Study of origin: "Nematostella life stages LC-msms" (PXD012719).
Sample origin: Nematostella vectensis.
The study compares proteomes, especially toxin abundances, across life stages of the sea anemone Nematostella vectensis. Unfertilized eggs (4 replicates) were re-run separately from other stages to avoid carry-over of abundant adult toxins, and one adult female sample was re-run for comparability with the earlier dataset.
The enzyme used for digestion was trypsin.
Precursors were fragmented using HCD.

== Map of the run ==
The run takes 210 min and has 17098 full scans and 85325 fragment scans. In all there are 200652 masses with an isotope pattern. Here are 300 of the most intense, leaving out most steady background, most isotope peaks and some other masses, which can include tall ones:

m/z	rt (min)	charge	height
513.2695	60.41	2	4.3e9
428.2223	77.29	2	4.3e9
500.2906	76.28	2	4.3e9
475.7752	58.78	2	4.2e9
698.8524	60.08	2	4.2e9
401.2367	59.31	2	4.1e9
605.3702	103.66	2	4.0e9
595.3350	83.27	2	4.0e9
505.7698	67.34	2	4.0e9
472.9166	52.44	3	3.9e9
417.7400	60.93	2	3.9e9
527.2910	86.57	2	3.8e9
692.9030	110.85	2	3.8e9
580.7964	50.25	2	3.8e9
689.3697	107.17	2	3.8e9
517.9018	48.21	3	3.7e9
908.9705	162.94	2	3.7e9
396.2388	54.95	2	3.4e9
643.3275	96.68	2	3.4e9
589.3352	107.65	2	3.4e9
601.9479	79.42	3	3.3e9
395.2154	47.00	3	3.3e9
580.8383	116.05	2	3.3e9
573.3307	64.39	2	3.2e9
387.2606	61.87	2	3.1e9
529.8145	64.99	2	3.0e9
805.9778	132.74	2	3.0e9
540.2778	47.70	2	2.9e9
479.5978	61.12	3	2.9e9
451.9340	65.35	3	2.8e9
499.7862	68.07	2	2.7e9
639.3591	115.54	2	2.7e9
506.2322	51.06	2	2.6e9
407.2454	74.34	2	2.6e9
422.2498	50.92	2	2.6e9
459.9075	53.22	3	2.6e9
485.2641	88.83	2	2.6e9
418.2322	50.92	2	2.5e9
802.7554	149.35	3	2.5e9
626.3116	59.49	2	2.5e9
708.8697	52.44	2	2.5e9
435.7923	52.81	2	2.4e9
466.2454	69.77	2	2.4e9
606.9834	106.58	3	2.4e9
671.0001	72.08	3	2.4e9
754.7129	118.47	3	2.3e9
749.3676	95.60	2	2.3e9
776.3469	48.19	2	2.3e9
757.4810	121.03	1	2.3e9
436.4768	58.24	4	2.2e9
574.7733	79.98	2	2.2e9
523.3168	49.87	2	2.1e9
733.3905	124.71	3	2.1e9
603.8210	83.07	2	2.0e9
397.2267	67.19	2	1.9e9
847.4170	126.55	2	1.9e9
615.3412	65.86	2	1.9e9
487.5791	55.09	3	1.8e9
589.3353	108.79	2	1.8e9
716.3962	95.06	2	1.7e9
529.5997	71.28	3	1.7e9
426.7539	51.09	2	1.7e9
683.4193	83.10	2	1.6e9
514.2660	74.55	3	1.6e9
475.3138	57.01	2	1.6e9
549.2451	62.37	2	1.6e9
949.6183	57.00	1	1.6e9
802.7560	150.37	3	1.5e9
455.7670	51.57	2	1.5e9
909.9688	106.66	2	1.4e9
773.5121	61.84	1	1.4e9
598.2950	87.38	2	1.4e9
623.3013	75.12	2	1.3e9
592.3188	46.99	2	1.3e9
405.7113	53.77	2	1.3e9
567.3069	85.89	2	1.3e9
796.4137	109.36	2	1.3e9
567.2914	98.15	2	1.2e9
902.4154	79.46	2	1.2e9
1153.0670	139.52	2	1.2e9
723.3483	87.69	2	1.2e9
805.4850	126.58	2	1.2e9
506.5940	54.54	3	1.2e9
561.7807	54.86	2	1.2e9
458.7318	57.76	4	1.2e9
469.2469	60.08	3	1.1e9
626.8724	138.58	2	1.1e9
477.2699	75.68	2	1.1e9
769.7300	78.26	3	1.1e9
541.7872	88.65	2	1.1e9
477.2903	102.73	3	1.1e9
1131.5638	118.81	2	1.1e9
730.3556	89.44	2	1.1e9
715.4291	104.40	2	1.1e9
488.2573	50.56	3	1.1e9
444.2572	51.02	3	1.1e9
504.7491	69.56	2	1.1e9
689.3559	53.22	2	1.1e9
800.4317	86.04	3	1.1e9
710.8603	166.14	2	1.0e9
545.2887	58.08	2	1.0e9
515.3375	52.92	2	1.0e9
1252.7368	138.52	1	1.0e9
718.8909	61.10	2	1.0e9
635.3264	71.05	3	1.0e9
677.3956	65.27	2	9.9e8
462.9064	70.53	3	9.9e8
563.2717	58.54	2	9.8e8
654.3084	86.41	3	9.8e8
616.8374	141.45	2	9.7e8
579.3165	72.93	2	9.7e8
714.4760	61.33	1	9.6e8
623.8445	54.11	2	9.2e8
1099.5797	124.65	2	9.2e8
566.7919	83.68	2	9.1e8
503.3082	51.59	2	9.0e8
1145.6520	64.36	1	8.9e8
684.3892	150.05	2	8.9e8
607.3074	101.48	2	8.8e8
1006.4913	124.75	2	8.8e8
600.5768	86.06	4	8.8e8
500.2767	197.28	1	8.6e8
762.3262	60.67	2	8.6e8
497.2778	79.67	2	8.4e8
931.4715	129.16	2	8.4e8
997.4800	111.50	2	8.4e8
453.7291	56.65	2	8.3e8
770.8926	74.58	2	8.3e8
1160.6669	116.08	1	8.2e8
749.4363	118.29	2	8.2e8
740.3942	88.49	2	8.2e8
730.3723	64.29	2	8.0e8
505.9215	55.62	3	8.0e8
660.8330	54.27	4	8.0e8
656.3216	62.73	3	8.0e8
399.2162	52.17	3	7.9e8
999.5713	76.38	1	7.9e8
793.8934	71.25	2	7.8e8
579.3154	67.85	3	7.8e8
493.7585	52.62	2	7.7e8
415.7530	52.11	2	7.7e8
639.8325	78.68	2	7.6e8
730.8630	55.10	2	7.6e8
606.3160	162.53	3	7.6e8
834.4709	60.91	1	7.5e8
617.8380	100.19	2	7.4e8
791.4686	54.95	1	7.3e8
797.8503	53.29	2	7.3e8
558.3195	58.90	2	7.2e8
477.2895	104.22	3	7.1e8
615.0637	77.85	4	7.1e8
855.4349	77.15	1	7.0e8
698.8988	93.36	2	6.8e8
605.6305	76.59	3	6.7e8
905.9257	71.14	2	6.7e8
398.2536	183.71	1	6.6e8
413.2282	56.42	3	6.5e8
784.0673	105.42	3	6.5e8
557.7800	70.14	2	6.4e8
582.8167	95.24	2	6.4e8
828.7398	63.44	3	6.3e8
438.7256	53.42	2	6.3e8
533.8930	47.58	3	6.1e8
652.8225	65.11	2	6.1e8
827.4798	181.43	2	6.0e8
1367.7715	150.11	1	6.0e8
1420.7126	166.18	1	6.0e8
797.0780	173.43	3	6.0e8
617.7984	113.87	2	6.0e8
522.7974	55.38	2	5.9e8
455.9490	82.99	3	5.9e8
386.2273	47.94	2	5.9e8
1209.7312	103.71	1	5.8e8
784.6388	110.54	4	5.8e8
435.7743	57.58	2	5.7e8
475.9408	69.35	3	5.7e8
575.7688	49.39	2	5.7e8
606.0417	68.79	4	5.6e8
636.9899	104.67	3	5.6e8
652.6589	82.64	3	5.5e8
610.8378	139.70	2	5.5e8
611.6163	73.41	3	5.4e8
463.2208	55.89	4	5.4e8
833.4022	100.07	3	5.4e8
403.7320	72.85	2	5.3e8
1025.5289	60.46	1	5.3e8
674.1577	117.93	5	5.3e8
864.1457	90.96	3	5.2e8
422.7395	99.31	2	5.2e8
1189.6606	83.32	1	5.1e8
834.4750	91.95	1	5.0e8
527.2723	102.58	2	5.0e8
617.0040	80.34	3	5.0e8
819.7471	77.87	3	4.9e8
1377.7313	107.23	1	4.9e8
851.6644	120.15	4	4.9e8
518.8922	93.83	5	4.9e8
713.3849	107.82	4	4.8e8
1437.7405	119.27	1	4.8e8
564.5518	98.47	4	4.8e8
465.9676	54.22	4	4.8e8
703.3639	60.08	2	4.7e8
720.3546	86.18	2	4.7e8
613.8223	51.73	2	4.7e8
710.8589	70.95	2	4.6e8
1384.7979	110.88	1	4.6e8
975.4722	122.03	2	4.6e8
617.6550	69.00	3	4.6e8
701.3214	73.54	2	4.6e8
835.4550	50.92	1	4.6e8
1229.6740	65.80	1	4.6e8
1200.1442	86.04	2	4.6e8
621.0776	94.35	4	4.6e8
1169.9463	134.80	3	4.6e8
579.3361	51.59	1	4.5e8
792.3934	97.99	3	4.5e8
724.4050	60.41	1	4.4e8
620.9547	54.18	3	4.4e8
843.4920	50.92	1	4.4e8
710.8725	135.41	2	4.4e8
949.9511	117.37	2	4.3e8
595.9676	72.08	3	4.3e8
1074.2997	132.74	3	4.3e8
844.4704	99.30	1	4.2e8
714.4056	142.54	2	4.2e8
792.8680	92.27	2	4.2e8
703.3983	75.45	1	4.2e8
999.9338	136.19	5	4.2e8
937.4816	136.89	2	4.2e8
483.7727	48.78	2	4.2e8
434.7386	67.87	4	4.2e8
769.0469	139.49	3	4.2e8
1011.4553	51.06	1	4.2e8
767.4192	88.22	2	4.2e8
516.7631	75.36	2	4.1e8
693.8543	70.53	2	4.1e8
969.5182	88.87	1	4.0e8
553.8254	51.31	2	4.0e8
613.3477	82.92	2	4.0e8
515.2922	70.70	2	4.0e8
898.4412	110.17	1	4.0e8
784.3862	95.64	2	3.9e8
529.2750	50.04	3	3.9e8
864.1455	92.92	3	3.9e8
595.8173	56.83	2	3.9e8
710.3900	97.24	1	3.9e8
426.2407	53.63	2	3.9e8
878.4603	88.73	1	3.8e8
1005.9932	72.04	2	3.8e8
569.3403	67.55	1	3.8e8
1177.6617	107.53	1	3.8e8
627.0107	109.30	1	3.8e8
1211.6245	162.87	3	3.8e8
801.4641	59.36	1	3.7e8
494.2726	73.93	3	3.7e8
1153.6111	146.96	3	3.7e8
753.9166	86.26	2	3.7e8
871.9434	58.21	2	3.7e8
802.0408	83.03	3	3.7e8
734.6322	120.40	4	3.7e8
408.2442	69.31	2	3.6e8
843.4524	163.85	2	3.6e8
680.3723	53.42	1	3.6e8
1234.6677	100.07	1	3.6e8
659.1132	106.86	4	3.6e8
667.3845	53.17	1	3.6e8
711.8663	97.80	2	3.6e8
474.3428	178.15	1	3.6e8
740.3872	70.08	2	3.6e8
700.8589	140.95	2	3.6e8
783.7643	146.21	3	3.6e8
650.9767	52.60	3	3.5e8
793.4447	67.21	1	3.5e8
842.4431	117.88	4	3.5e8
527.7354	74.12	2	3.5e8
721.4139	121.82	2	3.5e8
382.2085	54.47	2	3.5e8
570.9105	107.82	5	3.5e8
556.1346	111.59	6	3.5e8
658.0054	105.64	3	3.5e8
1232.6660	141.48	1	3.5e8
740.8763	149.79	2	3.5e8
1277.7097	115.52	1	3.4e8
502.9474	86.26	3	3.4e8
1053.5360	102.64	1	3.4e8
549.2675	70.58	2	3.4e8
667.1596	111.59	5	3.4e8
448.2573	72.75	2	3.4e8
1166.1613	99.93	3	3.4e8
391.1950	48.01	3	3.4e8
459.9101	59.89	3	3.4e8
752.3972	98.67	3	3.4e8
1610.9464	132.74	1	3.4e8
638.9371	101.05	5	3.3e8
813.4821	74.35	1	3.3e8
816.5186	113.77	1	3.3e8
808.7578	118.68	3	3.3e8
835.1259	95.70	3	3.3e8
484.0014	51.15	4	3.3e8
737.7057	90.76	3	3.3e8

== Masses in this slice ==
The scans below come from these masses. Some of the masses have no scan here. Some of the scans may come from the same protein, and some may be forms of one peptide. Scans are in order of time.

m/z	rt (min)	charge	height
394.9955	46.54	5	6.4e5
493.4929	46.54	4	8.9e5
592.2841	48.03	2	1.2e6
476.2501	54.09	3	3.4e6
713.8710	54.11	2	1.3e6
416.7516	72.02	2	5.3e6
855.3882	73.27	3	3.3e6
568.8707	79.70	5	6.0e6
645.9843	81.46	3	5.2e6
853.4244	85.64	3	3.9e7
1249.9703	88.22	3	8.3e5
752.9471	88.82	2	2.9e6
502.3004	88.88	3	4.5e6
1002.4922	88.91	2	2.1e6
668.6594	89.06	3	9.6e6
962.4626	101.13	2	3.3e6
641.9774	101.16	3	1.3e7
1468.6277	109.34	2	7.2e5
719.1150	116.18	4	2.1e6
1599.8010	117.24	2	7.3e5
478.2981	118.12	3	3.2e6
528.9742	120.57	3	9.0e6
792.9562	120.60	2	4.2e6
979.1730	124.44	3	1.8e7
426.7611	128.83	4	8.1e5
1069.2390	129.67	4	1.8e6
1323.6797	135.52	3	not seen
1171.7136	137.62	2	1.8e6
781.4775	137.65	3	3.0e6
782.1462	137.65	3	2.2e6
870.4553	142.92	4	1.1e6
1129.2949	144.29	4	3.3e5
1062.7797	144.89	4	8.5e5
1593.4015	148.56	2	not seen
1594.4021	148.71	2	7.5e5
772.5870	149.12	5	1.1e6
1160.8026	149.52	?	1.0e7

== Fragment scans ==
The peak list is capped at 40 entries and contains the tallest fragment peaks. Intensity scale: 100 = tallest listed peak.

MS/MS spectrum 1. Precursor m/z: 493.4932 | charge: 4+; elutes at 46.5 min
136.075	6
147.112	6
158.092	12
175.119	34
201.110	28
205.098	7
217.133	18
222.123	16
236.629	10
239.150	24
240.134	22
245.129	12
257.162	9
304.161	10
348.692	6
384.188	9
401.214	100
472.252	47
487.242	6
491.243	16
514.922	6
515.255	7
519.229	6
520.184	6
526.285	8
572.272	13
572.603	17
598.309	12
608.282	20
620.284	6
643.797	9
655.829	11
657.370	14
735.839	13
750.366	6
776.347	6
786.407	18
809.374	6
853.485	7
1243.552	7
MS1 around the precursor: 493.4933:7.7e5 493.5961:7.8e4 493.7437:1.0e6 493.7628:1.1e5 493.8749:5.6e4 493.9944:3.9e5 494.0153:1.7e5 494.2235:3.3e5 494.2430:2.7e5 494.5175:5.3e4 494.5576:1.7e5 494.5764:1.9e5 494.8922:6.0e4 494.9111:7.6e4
Labelled peaks: y1 +R (175.119); y2 +E (304.161); y3 +P (401.214); y3++ (201.110); y4 +A (472.252); y4++ (236.629); y8 (786.407); y10++ +HK (526.285); y12++ +GS (598.309); y13++ +D (655.829); y14++ +C[Carbamidomethyl] (735.839); y15++ +F (809.374); y16+++ +P (572.272); b2 +KQ (257.162); b6 (776.347); b14++ (750.366); y1-NH3 (158.092); y3-NH3 (384.188); b2-H2O (239.150); b2-NH3 (240.134); internal-PF-CO (217.133); internal-PF (245.129); internal-PFC[Carbamidomethyl]D (520.184); y16+++ isotope (572.603)
Possible identities:
- KQPFC[Carbamidomethyl]DGSHKGSGIAPER (very high, 99%)
Protein: Iron-binding zinc finger CDGSH type domain-containing protein (NEMVEDRAFT_v1g81828, A7RHW5)

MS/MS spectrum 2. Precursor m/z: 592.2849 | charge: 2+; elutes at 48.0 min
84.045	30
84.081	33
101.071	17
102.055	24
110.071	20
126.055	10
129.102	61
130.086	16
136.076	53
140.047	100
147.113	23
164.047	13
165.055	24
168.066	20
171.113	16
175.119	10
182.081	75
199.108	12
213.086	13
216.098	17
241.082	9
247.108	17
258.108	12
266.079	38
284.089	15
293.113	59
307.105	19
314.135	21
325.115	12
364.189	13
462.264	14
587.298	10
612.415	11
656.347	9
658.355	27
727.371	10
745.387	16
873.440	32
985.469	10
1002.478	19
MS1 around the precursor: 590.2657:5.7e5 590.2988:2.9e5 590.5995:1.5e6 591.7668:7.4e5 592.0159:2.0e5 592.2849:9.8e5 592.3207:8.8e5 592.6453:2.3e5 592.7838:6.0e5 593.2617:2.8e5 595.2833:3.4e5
Labelled peaks: y1 +Y (182.081); b7 (658.355); b8 +S (745.387); b9 +Q (873.440); b10 +E (1002.478); y2-H2O (293.113); b8-H2O (727.371); b8-H2O++ (364.189); b10-NH3 (985.469); E-H2O immonium (84.045); K-NH3 immonium (84.081); Q immonium (101.071); E immonium (102.055); Y immonium (136.076)
Possible identities:
- KGLGSSQSQEY (high, 90%)
Protein: Histone H2A (NEMVEDRAFT_v1g177240, A7RFQ0)

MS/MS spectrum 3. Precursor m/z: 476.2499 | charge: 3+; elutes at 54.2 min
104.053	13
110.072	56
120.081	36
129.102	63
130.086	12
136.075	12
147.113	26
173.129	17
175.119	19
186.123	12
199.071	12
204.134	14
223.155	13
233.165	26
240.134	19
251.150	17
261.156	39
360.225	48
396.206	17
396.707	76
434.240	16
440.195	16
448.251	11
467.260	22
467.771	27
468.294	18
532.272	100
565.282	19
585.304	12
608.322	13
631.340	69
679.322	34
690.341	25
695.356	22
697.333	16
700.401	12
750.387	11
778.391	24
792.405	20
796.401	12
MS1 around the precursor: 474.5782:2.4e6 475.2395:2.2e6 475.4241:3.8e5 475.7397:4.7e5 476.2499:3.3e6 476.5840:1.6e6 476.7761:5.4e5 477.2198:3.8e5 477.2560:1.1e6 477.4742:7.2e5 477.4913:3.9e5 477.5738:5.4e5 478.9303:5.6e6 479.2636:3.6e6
Labelled peaks: y1 +K (147.113); y2 +G (204.134); y3 +G (261.156); y4 +V (360.225); y6 +GD (532.272); y7 +V (631.340); y12++ (585.304); b6 (697.333); b7 +V (796.401); y1-H2O (129.102); y1-NH3 (130.086); y2-H2O (186.123); b2-H2O (240.134); b4-H2O (434.240); b5-H2O (565.282); b6-H2O (679.322); b7-H2O (778.391); internal-PPMN (440.195); M immonium (104.053)
Possible identities:
- EKPPMNVVGDVGGK (very high, 99%)
Protein: ribose-phosphate diphosphokinase (NEMVEDRAFT_v1g238966, A7RKP7)

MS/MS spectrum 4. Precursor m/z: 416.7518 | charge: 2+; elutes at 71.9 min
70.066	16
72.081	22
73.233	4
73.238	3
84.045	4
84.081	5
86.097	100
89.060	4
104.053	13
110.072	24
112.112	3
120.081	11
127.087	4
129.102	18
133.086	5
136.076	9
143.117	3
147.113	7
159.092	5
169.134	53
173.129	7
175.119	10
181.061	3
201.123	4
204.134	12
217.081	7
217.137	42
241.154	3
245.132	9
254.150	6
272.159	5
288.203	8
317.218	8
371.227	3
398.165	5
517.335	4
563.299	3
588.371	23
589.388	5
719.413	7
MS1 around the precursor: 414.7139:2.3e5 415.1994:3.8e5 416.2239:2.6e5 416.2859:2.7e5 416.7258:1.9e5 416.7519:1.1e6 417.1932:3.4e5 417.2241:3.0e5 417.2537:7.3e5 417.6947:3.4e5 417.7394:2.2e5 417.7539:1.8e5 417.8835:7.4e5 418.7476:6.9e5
Labelled peaks: y1 +K (147.113); y2 +G (204.134); y3 +L (317.218); y5 +SL (517.335); y6 +A (588.371); y7 +M (719.413); b2 +LM (245.132); y1-H2O (129.102); a2 (217.137); internal-SL-CO (173.129); internal-SL (201.123); internal-ASL-H2O (254.150); internal-ASL (272.159); internal-SLLG (371.227); K-NH3 immonium (84.081); L/I immonium (86.097); M immonium (104.053)
Possible identities:
- LMASLLGK (very high, 99%)
Protein: ribose-phosphate diphosphokinase (NEMVEDRAFT_v1g238966, A7RKP7)

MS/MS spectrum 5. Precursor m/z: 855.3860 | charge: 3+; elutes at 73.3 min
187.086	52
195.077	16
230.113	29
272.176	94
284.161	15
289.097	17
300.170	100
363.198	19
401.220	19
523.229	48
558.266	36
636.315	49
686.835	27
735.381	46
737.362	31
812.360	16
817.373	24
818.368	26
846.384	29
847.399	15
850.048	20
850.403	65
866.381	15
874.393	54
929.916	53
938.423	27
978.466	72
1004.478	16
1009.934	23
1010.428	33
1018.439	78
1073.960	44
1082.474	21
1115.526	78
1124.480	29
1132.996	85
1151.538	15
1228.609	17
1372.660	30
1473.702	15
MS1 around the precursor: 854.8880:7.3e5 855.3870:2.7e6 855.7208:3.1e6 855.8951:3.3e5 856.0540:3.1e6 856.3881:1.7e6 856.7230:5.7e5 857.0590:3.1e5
Labelled peaks: y3 +TSR (363.198); y4 +C[Carbamidomethyl] (523.229); y5 +L (636.315); y6 +V (735.381); y7 +D (850.403); y8 +Q (978.466); y9 +H (1115.526); y9++ (558.266); y10 +L (1228.609); y12 +GS (1372.660); y12++ (686.835); y13 +T (1473.702); y13++ (737.362); y15++ +NC[Carbamidomethyl] (874.393); y16++ +Q (938.423); y17++ +C[Carbamidomethyl] (1018.439); y18++ +Q (1082.474); y19++ +T (1132.996); b2 +LW (300.170); b3 +T (401.220); b6 +QC[Carbamidomethyl]Q (817.373); y16-NH3++ (929.916); y17-NH3++ (1009.934); y18-NH3++ (1073.960); y19-NH3++ (1124.480); a2 (272.176); internal-TQ (230.113); internal-QC[Carbamidomethyl] (289.097); y17-NH3++ isotope (1010.428)
Possible identities:
- LWTQC[Carbamidomethyl]QNC[Carbamidomethyl]TGSLHQDVLC[Carbamidomethyl]TSR (very high, 99%)
Protein: DNA polymerase (NEMVEDRAFT_v1g233970, A7RH52)

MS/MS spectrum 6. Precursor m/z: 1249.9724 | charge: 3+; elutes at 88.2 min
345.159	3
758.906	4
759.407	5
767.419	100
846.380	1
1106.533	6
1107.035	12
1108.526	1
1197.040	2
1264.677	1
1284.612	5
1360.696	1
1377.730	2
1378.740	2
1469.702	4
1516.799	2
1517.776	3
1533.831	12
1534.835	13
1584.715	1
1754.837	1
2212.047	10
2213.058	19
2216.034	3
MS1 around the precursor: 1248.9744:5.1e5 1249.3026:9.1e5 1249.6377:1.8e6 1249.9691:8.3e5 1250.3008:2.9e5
Labelled peaks: none
Possible identities: not identified

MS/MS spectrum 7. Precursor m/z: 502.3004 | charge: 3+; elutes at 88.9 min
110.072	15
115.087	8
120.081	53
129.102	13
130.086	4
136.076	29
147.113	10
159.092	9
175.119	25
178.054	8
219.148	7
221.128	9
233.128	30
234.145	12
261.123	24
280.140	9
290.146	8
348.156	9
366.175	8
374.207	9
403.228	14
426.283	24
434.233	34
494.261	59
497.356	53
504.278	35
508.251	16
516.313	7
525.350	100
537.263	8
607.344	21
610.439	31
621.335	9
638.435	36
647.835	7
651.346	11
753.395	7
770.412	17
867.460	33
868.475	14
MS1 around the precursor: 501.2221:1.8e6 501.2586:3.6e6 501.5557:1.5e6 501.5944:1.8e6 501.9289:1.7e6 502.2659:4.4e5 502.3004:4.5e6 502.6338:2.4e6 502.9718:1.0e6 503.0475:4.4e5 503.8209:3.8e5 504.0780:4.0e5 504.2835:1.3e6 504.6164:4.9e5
Labelled peaks: y1 +K (147.113); y2 +S (234.145); y4 +PY (494.261); y5 +L (607.344); y6 +Y (770.412); y7 +P (867.460); y7++ (434.233); b4 (426.283); b5 +V (525.350); b6 +I (638.435); y1-H2O (129.102); y1-NH3 (130.086); a5 (497.356); a6 (610.439); internal-PY-CO (233.128); internal-PY (261.123); internal-PYS (348.156); internal-IPY (374.207); Y immonium (136.076)
Possible identities:
- RIVGVIPYLPYSK (very high, 99%)
Protein: ribose-phosphate diphosphokinase (NEMVEDRAFT_v1g238966, A7RKP7)
Another precursor seems to contribute: AAHLDIETFTLDR/3 at m/z 501.26, with y1 (175.119); b3 (280.140); y2 (290.146); y3 (403.228); y4 (504.278); b5 (508.251); b6 (621.335); y5 (651.346)

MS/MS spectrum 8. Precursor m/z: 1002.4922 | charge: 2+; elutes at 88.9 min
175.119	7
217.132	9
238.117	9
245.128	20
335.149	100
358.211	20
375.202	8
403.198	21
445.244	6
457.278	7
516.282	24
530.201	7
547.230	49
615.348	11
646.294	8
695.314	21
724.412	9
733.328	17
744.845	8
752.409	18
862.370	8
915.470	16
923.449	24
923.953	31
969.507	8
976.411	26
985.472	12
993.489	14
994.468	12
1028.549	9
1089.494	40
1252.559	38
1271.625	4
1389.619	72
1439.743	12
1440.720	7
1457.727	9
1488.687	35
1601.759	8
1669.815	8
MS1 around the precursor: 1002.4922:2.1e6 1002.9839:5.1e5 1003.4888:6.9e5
Labelled peaks: y1 +R (175.119); y2 +C[Carbamidomethyl] (335.149); y4 +PD (547.230); y5 +V (646.294); y6 +S (733.328); y7 +E (862.370); y8 +N (976.411); y9 +I (1089.494); y10 +Y (1252.559); y11 +H (1389.619); y11++ (695.314); y12 +V (1488.687); y12++ (744.845); y13 +I (1601.759); y15++ +PF (923.449); b4 (403.198); b5 +I (516.282); b6 +V (615.348); b7 +H (752.409); b8 +Y (915.470); b9 +I (1028.549); b11 +NE (1271.625); b13 +SV (1457.727); b15 +PD (1669.815); y4-NH3 (530.201); b3-H2O (238.117); b13-H2O (1439.743); b13-NH3 (1440.720); a4 (375.202); a7 (724.412); precursor-H2O++ (993.489); internal-PF-CO (217.132); internal-PF (245.128); internal-PFI (358.211); internal-SPFI (445.244); internal-PFIV (457.278); y15++ isotope (923.953)
Possible identities:
- ASPFIVHYINESVPDC[Carbamidomethyl]R (high, 90%)
Protein: ribose-phosphate diphosphokinase (NEMVEDRAFT_v1g238966, A7RKP7)

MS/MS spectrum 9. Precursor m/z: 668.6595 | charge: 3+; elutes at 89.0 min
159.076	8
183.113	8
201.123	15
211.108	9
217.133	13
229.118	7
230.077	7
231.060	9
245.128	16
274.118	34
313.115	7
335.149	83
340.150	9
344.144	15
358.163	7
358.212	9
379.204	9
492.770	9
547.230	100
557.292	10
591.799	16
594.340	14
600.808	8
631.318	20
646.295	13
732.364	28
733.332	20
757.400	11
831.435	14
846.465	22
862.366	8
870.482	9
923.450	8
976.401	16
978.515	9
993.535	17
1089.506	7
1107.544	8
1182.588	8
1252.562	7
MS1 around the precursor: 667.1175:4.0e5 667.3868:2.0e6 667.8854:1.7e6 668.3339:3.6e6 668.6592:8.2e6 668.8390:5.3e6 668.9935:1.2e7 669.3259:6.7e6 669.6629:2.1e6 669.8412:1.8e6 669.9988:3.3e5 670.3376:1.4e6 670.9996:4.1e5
Same neutral mass as scan 8, in a different charge state and at about the same time. The peaks in common include that scan's y2, y4, y5, y6, y7, y9, y10 and y15++.
Labelled peaks: y2 +C[Carbamidomethyl]R (335.149); y4 +PD (547.230); y4++ (274.118); y5 +V (646.295); y6 +S (733.332); y7 +E (862.366); y9 +IN (1089.506); y10 +Y (1252.562); y15++ (923.450); b2 +AS (159.076); y6-H2O++ (358.163); internal-PF-CO (217.133); internal-PF (245.128); internal-PFI (358.212); internal-PFIVH (594.340); internal-PFIVHY (757.400)
Possible identities:
- ASPFIVHYINESVPDC[Carbamidomethyl]R (very high, 99%)
Protein: ribose-phosphate diphosphokinase (NEMVEDRAFT_v1g238966, A7RKP7)

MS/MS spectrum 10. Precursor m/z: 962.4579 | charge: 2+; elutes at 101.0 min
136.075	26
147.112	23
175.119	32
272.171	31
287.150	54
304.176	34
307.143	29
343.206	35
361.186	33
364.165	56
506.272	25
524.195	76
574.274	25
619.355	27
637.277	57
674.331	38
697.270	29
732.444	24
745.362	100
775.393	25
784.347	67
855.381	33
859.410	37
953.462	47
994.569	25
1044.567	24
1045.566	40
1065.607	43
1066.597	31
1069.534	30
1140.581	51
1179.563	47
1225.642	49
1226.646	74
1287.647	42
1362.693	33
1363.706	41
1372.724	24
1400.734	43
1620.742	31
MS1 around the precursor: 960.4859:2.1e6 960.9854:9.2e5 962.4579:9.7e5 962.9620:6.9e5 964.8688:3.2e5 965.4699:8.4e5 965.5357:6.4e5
Labelled peaks: y1 +K (147.112); y2 +C[Carbamidomethyl] (307.143); y3 +G (364.165); y4 +C[Carbamidomethyl] (524.195); y5 +L (637.277); y6 +F (784.347); y7 +A (855.381); y10 +NPL (1179.563); y14 (1620.742); b2 +FR (304.176); b6 (745.362); b7 +N (859.410); b9 +PL (1069.534); b10 +A (1140.581); b11 +F (1287.647); b12 +L (1400.734); b2-NH3 (287.150); precursor-H2O++ (953.462)
Possible identities:
- FRPTQDNPLAFLC[Carbamidomethyl]GC[Carbamidomethyl]K (high, 90%)
Protein: Iron-binding zinc finger CDGSH type domain-containing protein (NEMVEDRAFT_v1g81828, A7RHW5)

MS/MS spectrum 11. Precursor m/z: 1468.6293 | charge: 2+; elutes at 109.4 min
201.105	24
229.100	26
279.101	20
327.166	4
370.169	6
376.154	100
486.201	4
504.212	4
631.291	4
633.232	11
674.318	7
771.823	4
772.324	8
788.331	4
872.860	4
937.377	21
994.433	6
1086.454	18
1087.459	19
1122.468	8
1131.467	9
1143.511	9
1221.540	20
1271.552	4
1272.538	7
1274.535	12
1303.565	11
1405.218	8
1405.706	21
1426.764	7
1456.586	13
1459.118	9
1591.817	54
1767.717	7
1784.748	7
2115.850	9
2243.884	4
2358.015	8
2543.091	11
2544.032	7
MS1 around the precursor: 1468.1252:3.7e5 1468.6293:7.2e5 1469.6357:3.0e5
Labelled peaks: y2 +ME (279.101); y3 +P (376.154); y4 +Q (504.212); y6 +IG (674.318); y4-H2O (486.201); y20-H2O++ (1086.454); b4-H2O (370.169); b14-NH3 (1456.586); b21-NH3 (2243.884); b21-NH3++ (1122.468); b24-NH3++ (1271.552); precursor-NH3++ (1459.118); internal-PPYC[Carbamidomethyl]D (633.232)
Possible identities:
- QTGTPPYC[Carbamidomethyl]DGTHASPMVEMAEIGQPME via the M+2 peak (low, 60%)
Protein: Iron-binding zinc finger CDGSH type domain-containing protein (NEMVEDRAFT_v1g81828, A7RHW5), if the peptide is right

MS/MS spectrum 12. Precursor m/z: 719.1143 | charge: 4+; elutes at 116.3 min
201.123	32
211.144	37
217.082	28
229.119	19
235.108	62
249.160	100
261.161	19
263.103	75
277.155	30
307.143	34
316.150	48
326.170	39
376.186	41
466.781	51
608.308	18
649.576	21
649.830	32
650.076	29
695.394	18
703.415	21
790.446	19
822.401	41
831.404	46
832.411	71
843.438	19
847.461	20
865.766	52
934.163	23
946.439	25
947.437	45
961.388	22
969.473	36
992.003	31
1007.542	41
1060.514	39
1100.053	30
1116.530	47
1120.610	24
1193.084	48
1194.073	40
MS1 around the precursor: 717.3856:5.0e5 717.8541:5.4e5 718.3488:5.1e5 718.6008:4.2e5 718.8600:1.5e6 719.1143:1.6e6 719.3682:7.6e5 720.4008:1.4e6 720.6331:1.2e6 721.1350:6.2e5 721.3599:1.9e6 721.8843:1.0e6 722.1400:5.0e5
Labelled peaks: y2 +C[Carbamidomethyl]K (307.143); y6 (703.415); y14++ (847.461); y17++ +DSS (992.003); y19++ +SE (1100.053); y21++ +DA (1193.084); y23+++ +PI (865.766); y23++++ (649.576); b2 +YL (277.155); a2 (249.160); internal-SDL (316.150); internal-PID (326.170); y23++++ isotope (649.830); y23++++ 2nd isotope (650.076)
Possible identities:
- YLPIDASEDSSDLYEKVKDGILLC[Carbamidomethyl]K via the M+2 peak (high, 90%)
Protein: Uncharacterized protein (NEMVEDRAFT_v1g167354, A7S7E1)

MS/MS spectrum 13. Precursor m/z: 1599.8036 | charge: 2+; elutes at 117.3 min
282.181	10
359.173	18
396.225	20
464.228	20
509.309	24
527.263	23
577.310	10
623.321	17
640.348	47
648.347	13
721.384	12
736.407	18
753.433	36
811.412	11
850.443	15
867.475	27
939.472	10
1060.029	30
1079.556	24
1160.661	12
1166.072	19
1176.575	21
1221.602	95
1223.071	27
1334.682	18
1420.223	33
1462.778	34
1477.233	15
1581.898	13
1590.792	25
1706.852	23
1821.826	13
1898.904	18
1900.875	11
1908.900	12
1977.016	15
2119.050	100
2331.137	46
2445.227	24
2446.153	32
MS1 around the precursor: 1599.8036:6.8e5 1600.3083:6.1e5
Labelled peaks: y4 (464.228); y5 +I (577.310); y6 +A (648.347); y7 +Y (811.412); y8 +Q (939.472); y11 +PNA (1221.602); y12 +L (1334.682); y13 +K (1462.778); y15 +ED (1706.852); y17 +SD (1908.900); y19 +PL (2119.050); y19++ (1060.029); y21 +PD (2331.137); y21++ (1166.072); y22++ +N (1223.071); y26++ (1420.223); y27++ +N (1477.233); b3 +MIN (359.173); b5 +PA (527.263); b6 +L (640.348); b7 +I (753.433); b8 +N (867.475); b10 +PD (1079.556); b18 (1977.016); b6-NH3 (623.321); b7-NH3 (736.407); b8-NH3 (850.443); precursor-NH3++ (1590.792); internal-PAL (282.181); internal-INPA (396.225); internal-PALIN (509.309)
Possible identities:
- MINPALINPDPLSDEDKLPNAQYAISMAR via the M+1 peak (very high, 99%)
Protein: Uncharacterized protein (NEMVEDRAFT_v1g167354, A7S7E1)

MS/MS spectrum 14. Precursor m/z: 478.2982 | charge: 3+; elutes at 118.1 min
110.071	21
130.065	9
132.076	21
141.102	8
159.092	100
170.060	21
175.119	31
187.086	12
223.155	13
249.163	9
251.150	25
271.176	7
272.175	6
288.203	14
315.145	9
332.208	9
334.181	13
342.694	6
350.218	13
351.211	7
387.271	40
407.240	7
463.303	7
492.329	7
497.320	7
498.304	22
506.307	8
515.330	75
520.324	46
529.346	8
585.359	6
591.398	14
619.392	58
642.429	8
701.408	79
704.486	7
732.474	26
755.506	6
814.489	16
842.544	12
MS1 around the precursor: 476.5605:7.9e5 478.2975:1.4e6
Labelled peaks: y1 +R (175.119); y2 +I (288.203); y3 +V (387.271); y4 +Q (515.330); y5 +W (701.408); y5++ (351.211); y6 +L (814.489); b2 +HL (251.150); b3 +V (350.218); b4 +L (463.303); b5 +G (520.324); b6 +V (619.392); b7 +L (732.474); y2-NH3 (271.176); y4-H2O (497.320); y4-NH3 (498.304); y5-NH3++ (342.694); b3-H2O (332.208); a2 (223.155); a5 (492.329); a6 (591.398); a7 (704.486); internal-WQ (315.145); H immonium (110.071); W immonium (159.092)
Possible identities:
- HLVLGVLWQVIR (very high, 99%)
Protein: Uncharacterized protein (NEMVEDRAFT_v1g167354, A7S7E1)

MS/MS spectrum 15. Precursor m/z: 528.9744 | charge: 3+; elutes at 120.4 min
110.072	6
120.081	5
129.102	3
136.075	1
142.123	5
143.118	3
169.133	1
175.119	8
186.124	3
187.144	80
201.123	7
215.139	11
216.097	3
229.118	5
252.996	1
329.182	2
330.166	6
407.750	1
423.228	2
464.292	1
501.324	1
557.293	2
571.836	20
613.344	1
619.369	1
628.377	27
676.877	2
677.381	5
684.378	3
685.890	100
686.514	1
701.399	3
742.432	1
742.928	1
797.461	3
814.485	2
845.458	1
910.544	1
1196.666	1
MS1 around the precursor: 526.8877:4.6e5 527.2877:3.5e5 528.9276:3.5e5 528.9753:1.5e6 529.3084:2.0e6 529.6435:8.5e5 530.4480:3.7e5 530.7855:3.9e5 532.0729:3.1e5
Labelled peaks: y1 +R (175.119); y4 +AVR (501.324); y6 +AE (701.399); y7 +L (814.485); y7++ (407.750); y8++ +L (464.292); y10++ +SQ (571.836); y11++ +I (628.377); y12++ +D (685.890); y13++ +I (742.432); b2 +TI (215.139); b3 +D (330.166); y5-NH3 (613.344); y6-NH3 (684.378); y7-NH3 (797.461); y8-NH3 (910.544); y11-H2O++ (619.369); y12-NH3++ (677.381); a2 (187.144); internal-IS (201.123); internal-SQ (216.097); internal-ID (229.118); internal-ISQ (329.182); y13++ isotope (742.928)
Possible identities:
- TIDISQLLAEAVRR (very high, 99%)
Protein: ribose-phosphate diphosphokinase (NEMVEDRAFT_v1g238966, A7RKP7)

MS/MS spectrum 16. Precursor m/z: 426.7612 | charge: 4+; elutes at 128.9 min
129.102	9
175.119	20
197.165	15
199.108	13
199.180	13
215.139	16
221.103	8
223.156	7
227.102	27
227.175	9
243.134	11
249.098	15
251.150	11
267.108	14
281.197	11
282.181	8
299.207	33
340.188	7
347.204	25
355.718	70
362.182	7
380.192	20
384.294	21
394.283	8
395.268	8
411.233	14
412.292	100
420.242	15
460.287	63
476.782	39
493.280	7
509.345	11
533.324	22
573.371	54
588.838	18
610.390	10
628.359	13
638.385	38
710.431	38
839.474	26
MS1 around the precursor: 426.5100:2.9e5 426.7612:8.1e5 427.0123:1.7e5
Labelled peaks: y1 +R (175.119); y3 +TA (347.204); y4 +L (460.287); y5 +L (573.371); y6 +H (710.431); y6++ (355.718); y7 +E (839.474); y7++ (420.242); y8++ +L (476.782); y9++ +I (533.324); b3 +KGL (299.207); b4 +L (412.292); b5 +P (509.345); b6 +E (638.385); y7-H2O++ (411.233); y10-H2O++ (588.838); b3-H2O (281.197); b3-NH3 (282.181); b4-H2O (394.283); b4-NH3 (395.268); a4 (384.294); a6 (610.390); internal-PE-CO (199.108); internal-LL-CO (199.180); internal-LT (215.139); internal-HL-CO (223.156); internal-PE (227.102); internal-LL (227.175); internal-EI (243.134); internal-EH-H2O (249.098); internal-HL (251.150); internal-EH (267.108); internal-LPE (340.188); internal-LEH-H2O (362.182); internal-LEH (380.192); internal-ILEH (493.280)
Possible identities:
- KGLLPEILEHLLTAR via the M+1 peak (very high, 99%)
Protein: DNA polymerase (NEMVEDRAFT_v1g233970, A7RH52)

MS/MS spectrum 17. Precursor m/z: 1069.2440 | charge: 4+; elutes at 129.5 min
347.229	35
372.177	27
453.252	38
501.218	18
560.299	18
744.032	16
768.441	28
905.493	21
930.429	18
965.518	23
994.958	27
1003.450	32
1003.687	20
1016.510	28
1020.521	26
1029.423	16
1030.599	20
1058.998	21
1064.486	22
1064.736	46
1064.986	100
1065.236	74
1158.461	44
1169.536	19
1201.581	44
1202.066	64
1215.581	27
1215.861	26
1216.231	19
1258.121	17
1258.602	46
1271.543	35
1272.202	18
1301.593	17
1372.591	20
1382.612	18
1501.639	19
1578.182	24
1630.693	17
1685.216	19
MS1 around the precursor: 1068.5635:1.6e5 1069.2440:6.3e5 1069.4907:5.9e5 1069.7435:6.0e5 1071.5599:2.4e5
Labelled peaks: none
Possible identities: no reliable match

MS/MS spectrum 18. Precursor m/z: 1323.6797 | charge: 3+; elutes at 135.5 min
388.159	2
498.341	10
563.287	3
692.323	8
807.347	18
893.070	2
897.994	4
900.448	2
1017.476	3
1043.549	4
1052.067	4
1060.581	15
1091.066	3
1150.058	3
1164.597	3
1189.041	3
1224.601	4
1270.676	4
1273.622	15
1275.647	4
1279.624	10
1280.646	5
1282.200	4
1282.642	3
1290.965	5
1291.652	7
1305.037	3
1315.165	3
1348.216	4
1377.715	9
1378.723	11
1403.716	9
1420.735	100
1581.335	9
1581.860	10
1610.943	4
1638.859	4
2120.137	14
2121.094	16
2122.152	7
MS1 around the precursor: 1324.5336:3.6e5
Labelled peaks: y4 (498.341); y15++ (897.994); y18 +PID (2120.137); y18++ (1060.581); y27++ (1581.335); y28++ +D (1638.859); b5 (563.287); b6 +E (692.323); b7 +D (807.347); b9 +PI (1017.476); b11 +YV (1279.624); y18-NH3++ (1052.067)
Possible identities:
- AYEKAEDPIYVLENNVPIDTGYYLENQLSKPLLR via the M+1 peak (low, 55%)
Protein: DNA polymerase (NEMVEDRAFT_v1g233970, A7RH52), if the peptide is right

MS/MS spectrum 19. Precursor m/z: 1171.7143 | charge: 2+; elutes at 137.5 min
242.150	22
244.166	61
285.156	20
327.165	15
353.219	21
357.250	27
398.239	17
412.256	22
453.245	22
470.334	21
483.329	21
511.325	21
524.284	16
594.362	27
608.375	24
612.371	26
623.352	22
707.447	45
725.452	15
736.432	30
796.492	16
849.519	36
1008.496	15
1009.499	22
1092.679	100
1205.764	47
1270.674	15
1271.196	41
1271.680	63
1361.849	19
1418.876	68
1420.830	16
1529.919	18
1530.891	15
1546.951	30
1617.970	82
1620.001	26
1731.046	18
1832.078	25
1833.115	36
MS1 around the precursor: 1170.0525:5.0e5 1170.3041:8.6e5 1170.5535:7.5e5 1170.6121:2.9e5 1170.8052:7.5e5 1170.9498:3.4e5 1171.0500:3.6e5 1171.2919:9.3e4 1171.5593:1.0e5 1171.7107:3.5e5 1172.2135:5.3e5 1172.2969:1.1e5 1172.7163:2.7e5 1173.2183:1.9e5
Labelled peaks: y2 +PK (244.166); y3 +L (357.250); y4 +L (470.334); y10 (1092.679); y11 +L (1205.764); y13 +GV (1361.849); y14 +G (1418.876); y16 +AQ (1617.970); y17 +I (1731.046); b4 (412.256); b5 +V (511.325); b6 +T (612.371); b7 +I (725.452); b8 +A (796.492); y15-NH3 (1529.919); b6-H2O (594.362); b7-H2O (707.447); a5 (483.329); internal-LQ (242.150); internal-QGV (285.156); internal-LQGV (398.239); internal-PNIQ (453.245); internal-PNIQA (524.284); internal-PNIQAV (623.352)
Possible identities:
- LLQGVTIAQGGVLPNIQAVLLPK (very high, 99%)
Protein: Histone H2A (NEMVEDRAFT_v1g177240, A7RFQ0)

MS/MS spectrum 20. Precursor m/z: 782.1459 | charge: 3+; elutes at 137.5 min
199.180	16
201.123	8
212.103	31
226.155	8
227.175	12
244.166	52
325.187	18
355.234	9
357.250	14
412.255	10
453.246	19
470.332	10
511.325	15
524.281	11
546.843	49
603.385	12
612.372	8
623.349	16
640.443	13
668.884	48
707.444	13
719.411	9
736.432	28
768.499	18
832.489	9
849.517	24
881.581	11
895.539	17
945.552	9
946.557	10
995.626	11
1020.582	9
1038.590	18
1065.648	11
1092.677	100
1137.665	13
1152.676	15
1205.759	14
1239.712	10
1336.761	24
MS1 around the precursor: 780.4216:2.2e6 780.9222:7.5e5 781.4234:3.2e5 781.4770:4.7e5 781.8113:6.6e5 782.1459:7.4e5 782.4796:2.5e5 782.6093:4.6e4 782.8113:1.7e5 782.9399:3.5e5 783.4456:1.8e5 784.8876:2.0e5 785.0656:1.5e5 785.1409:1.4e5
Labelled peaks: y2 +PK (244.166); y3 +L (357.250); y4 +L (470.332); y6 +AV (640.443); y7 +Q (768.499); y8 +I (881.581); y9 +N (995.626); y10 +P (1092.677); y10++ (546.843); y11 +L (1205.759); y11++ (603.385); b2 +LL (227.175); b3 +Q (355.234); b4 +G (412.255); b5 +V (511.325); b6 +T (612.372); b11 (1038.590); b12 +V (1137.665); y2-H2O (226.155); b7-H2O (707.444); b11-H2O (1020.582); a2 (199.180); internal-VT (201.123); internal-PN (212.103); internal-LPN (325.187); internal-PNIQ (453.246); internal-PNIQA (524.281); internal-PNIQAV (623.349)
Possible identities:
- LLQGVTIAQGGVLPNIQAVLLPK via the M+2 peak (very high, 99%)
Protein: Histone H2A (NEMVEDRAFT_v1g177240, A7RFQ0)

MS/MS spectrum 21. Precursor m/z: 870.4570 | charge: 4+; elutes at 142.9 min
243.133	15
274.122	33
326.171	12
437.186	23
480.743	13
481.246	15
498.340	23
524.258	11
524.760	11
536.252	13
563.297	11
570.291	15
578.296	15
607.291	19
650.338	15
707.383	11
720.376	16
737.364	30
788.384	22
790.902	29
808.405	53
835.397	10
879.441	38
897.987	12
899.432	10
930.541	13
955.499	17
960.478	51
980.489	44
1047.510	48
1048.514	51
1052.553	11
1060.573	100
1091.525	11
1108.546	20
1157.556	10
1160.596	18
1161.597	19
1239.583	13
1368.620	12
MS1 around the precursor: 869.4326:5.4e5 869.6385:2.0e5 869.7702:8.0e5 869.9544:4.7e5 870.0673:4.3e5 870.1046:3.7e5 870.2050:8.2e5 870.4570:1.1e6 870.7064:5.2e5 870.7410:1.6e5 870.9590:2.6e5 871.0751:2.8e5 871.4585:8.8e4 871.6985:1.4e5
Labelled peaks: y4 (498.340); y15++ (897.987); y16++ +D (955.499); y18++ +PI (1060.573); y18+++ (707.383); b7 (788.384); internal-DPI (326.171)
Possible identities:
- AEDPIYVLENNVPIDTGYYLENQLSKPLLR via the M+2 peak (low, 55%)
Protein: DNA polymerase (NEMVEDRAFT_v1g233970, A7RH52), if the peptide is right

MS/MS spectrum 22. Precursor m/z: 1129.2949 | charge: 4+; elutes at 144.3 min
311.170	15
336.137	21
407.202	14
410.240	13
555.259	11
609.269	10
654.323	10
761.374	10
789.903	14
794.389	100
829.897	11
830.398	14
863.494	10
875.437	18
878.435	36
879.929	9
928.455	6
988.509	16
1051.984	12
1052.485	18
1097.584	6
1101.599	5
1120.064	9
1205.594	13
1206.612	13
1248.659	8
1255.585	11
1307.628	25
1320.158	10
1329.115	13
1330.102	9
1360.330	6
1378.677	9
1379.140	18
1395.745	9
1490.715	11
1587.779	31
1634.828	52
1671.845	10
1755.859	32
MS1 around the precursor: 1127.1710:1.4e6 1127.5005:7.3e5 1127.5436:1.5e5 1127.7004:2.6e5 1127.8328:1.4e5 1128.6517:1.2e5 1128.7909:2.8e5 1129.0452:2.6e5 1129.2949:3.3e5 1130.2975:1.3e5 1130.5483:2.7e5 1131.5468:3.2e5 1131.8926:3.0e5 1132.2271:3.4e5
Labelled peaks: y12 (1490.715); y13 +P (1587.779); y13++ (794.389); y14++ +A (829.897); y15 +P (1755.859); y15++ (878.435); b3 +MFG (336.137); b19++ (1051.984); b22++ +PYF (1255.585); b23++ +F (1329.115); internal-PYFF (555.259); internal-PYFFV (654.323); y14++ isotope (830.398); b19++ isotope (1052.485)
Possible identities:
- MFGVTMDGNSVLC[Carbamidomethyl]HIHGFVPYFFVPAPPGFQEIHC[Carbamidomethyl]SLFR via the M+3 peak (low, 60%)
Protein: DNA polymerase (NEMVEDRAFT_v1g233970, A7RH52), if the peptide is right

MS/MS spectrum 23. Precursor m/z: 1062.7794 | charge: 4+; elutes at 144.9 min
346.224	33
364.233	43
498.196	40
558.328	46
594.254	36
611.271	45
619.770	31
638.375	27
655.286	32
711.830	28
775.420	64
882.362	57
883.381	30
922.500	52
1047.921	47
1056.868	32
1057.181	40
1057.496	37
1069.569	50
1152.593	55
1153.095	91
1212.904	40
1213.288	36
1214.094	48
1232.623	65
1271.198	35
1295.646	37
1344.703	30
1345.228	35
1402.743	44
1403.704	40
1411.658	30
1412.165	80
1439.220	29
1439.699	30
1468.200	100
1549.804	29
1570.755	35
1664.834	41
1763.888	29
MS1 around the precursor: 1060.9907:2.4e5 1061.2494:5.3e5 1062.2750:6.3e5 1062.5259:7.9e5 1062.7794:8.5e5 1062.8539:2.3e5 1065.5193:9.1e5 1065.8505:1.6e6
Labelled peaks: y5 (558.328); y21++ (1214.094); y22++ +Y (1295.646); y25++ +SSL (1439.220); b4 (498.196); b5 +I (611.271); b5-NH3 (594.254)
Possible identities:
- GYYNIPIATLDFSSLYPSIMMAHNLC[Carbamidomethyl]YTSLLHPSQVK via the M+3 peak (low, 60%)
Protein: DNA polymerase (NEMVEDRAFT_v1g233970, A7RH52), if the peptide is right

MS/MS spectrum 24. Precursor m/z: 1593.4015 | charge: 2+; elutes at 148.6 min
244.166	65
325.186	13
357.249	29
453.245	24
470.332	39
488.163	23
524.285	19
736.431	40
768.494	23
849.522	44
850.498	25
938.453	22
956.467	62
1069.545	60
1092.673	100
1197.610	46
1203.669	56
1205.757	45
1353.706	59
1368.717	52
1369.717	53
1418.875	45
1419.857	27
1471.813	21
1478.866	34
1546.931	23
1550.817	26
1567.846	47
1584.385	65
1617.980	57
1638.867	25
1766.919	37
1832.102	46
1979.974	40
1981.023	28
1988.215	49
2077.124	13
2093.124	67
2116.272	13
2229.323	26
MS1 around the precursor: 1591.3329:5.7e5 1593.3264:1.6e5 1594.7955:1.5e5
Labelled peaks: y2 +PK (244.166); y3 +L (357.249); y4 +L (470.332); y7 +QAV (768.494); y10 +PNI (1092.673); y11 +L (1205.757); y14 +GGV (1418.875); y15 +Q (1546.931); y16 +A (1617.980); y18 +TI (1832.102); y20 +GV (1988.215); y21 +Q (2116.272); y22 +L (2229.323); b4 (488.163); b8 (956.467); b9 +L (1069.545); b10 +Q (1197.610); b12 +GV (1353.706); b14 +TI (1567.846); b15 +A (1638.867); b16 +Q (1766.919); b20 (2093.124); b8-H2O (938.453); b14-NH3 (1550.817); precursor-NH3++ (1584.385); internal-LPN (325.186); internal-PNIQ (453.245); internal-PNIQA (524.285)
Possible identities:
- NDEELNKLLQGVTIAQGGVLPNIQAVLLPK via the M+1 peak (high, 90%)
Protein: Histone H2A (NEMVEDRAFT_v1g177240, A7RFQ0)

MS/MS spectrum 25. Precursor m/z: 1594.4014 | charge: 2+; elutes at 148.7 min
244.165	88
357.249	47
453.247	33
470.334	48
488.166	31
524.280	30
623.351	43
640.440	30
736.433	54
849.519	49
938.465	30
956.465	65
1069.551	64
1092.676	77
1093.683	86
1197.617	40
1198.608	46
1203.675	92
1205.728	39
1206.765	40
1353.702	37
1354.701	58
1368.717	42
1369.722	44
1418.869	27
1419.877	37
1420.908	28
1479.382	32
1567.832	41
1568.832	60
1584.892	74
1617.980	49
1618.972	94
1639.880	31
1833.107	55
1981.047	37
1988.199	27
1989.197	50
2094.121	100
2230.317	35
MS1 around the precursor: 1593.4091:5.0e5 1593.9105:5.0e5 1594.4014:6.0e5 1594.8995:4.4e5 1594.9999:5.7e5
Labelled peaks: y2 +PK (244.165); y3 +L (357.249); y4 +L (470.334); y6 +AV (640.440); y10 (1092.676); y14 (1418.869); y16 +AQ[Deamidated] (1618.972); y18 +TI (1833.107); y20 +GV (1989.197); y22 +LQ (2230.317); b4 (488.166); b8 (956.465); b9 +L (1069.551); b10 +Q (1197.617); b12 +GV (1353.702); b14 +TI (1567.832); b19 (1981.047); b20 +L (2094.121); b8-H2O (938.465); precursor-NH3++ (1584.892); internal-PNIQ (453.247); internal-PNIQA (524.280); internal-PNIQAV (623.351); y10 isotope (1093.683); b12 isotope (1354.701); y14 isotope (1419.877); b14 isotope (1568.832)
Possible identities:
- NDEELNKLLQGVTIAQ[Deamidated]GGVLPNIQAVLLPK via the M+2 peak (low, 45%)
- NDEELNKLLQ[Deamidated]GVTIAQGGVLPNIQAVLLPK via the M+2 peak (low, 40%)
Protein: Histone H2A (NEMVEDRAFT_v1g177240, A7RFQ0)

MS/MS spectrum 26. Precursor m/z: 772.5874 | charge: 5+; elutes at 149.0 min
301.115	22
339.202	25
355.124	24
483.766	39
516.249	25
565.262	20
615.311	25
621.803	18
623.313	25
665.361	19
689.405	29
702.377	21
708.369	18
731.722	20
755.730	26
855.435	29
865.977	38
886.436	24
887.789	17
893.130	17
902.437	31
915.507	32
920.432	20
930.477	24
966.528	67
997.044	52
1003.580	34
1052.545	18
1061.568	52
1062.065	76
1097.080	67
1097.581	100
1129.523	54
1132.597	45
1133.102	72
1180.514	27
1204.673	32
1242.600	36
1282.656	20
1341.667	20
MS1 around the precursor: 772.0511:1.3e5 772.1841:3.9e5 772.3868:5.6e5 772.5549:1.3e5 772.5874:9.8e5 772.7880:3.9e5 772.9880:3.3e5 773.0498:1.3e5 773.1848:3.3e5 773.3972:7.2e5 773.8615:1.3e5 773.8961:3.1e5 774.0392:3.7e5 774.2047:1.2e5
Labelled peaks: y8 (1003.580); y11++ +FVK (689.405); y14++ +SEH (865.977); y15++ +V (915.507); y16++ +Y (997.044); y17++ +E (1061.568); y18++ +A (1097.080); y18+++ (731.722); y19++ +A (1132.597); y22++ +GNE (1282.656); y22+++ (855.435); y23+++ +L (893.130); b9 (920.432); b11 +ME (1180.514); b5-H2O (516.249); b6-H2O (615.311); internal-GNE (301.115); y17++ isotope (1062.065); y18++ isotope (1097.581); y19++ isotope (1133.102)
Possible identities:
- FGVETVAESMELGNEAAEYVSEHFVKPIKLEFEK via the M+2 peak (high, 90%)
Protein: DNA polymerase (NEMVEDRAFT_v1g233970, A7RH52)

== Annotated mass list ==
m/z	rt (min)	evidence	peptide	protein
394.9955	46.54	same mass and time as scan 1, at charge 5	KQPFC[Carbamidomethyl]DGSHKGSGIAPER	Iron-binding zinc finger CDGSH type domain-containing protein (A7RHW5)
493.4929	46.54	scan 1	KQPFC[Carbamidomethyl]DGSHKGSGIAPER	Iron-binding zinc finger CDGSH type domain-containing protein (A7RHW5)
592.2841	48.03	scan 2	KGLGSSQSQEY	Histone H2A (A7RFQ0)
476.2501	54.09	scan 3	EKPPMNVVGDVGGK	ribose-phosphate diphosphokinase (A7RKP7)
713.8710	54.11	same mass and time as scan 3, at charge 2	EKPPMNVVGDVGGK	ribose-phosphate diphosphokinase (A7RKP7)
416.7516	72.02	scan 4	LMASLLGK	ribose-phosphate diphosphokinase (A7RKP7)
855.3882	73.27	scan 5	LWTQC[Carbamidomethyl]QNC[Carbamidomethyl]TGSLHQDVLC[Carbamidomethyl]TSR	DNA polymerase (A7RH52)
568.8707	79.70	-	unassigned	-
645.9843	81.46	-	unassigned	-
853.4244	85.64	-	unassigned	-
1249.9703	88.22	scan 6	unassigned	-
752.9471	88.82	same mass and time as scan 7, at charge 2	RIVGVIPYLPYSK	ribose-phosphate diphosphokinase (A7RKP7)
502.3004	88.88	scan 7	RIVGVIPYLPYSK	ribose-phosphate diphosphokinase (A7RKP7)
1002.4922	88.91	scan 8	ASPFIVHYINESVPDC[Carbamidomethyl]R	ribose-phosphate diphosphokinase (A7RKP7)
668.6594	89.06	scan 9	ASPFIVHYINESVPDC[Carbamidomethyl]R	ribose-phosphate diphosphokinase (A7RKP7)
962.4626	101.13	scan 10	FRPTQDNPLAFLC[Carbamidomethyl]GC[Carbamidomethyl]K	Iron-binding zinc finger CDGSH type domain-containing protein (A7RHW5)
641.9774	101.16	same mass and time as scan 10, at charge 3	FRPTQDNPLAFLC[Carbamidomethyl]GC[Carbamidomethyl]K	Iron-binding zinc finger CDGSH type domain-containing protein (A7RHW5)
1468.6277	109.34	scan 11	QTGTPPYC[Carbamidomethyl]DGTHASPMVEMAEIGQPME via the M+2 peak (uncertain)	Iron-binding zinc finger CDGSH type domain-containing protein (A7RHW5), if the peptide is right
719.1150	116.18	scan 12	YLPIDASEDSSDLYEKVKDGILLC[Carbamidomethyl]K via the M+2 peak	Uncharacterized protein (A7S7E1)
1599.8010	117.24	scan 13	MINPALINPDPLSDEDKLPNAQYAISMAR via the M+1 peak	Uncharacterized protein (A7S7E1)
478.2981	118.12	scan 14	HLVLGVLWQVIR	Uncharacterized protein (A7S7E1)
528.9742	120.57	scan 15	TIDISQLLAEAVRR	ribose-phosphate diphosphokinase (A7RKP7)
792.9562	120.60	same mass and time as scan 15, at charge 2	TIDISQLLAEAVRR	ribose-phosphate diphosphokinase (A7RKP7)
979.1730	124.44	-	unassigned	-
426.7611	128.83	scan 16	KGLLPEILEHLLTAR via the M+1 peak	DNA polymerase (A7RH52)
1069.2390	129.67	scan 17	unassigned	-
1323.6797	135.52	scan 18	AYEKAEDPIYVLENNVPIDTGYYLENQLSKPLLR via the M+1 peak (uncertain)	DNA polymerase (A7RH52), if the peptide is right
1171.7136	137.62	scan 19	LLQGVTIAQGGVLPNIQAVLLPK	Histone H2A (A7RFQ0)
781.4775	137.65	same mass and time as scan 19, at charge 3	LLQGVTIAQGGVLPNIQAVLLPK	Histone H2A (A7RFQ0)
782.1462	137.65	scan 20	LLQGVTIAQGGVLPNIQAVLLPK via the M+2 peak	Histone H2A (A7RFQ0)
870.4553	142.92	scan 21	AEDPIYVLENNVPIDTGYYLENQLSKPLLR via the M+2 peak (uncertain)	DNA polymerase (A7RH52), if the peptide is right
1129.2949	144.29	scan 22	MFGVTMDGNSVLC[Carbamidomethyl]HIHGFVPYFFVPAPPGFQEIHC[Carbamidomethyl]SLFR via the M+3 peak (uncertain)	DNA polymerase (A7RH52), if the peptide is right
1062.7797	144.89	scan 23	GYYNIPIATLDFSSLYPSIMMAHNLC[Carbamidomethyl]YTSLLHPSQVK via the M+3 peak (uncertain)	DNA polymerase (A7RH52), if the peptide is right
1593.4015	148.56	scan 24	NDEELNKLLQGVTIAQGGVLPNIQAVLLPK via the M+1 peak	Histone H2A (A7RFQ0)
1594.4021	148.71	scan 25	NDEELNKLLQGVTIAQ[Deamidated]GGVLPNIQAVLLPK via the M+2 peak (uncertain)	Histone H2A (A7RFQ0)
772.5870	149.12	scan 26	FGVETVAESMELGNEAAEYVSEHFVKPIKLEFEK via the M+2 peak	DNA polymerase (A7RH52)
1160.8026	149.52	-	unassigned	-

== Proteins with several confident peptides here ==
- Scans 1 and 10: 2 peptides of Iron-binding zinc finger CDGSH type domain-containing protein (NEMVEDRAFT_v1g81828, A7RHW5). These scans cover residues 22-55 of its 82 residues. Scan 11 may belong here too.
- Scans 2, 19, 20, 24 and 25: 3 peptides of Histone H2A (NEMVEDRAFT_v1g177240, A7RFQ0). These scans cover residues 89-118 and 130-140 of its 140 residues.
- Scans 3, 4, 7, 8, 9 and 15: 5 peptides of ribose-phosphate diphosphokinase (NEMVEDRAFT_v1g238966, A7RKP7). These scans cover residues 93-105, 119-126, 155-171, 246-259 and 334-347 of its 365 residues.
- Scans 5, 16 and 26: 3 peptides of DNA polymerase (NEMVEDRAFT_v1g233970, A7RH52). These scans cover residues 641-655, 751-784 and 1042-1062 of its 1092 residues. Scans 18, 21, 22 and 23 may belong here too.
- Scans 12, 13 and 14: 3 peptides of Uncharacterized protein (NEMVEDRAFT_v1g167354, A7S7E1). These scans cover residues 144-168, 225-236 and 584-612 of its 656 residues.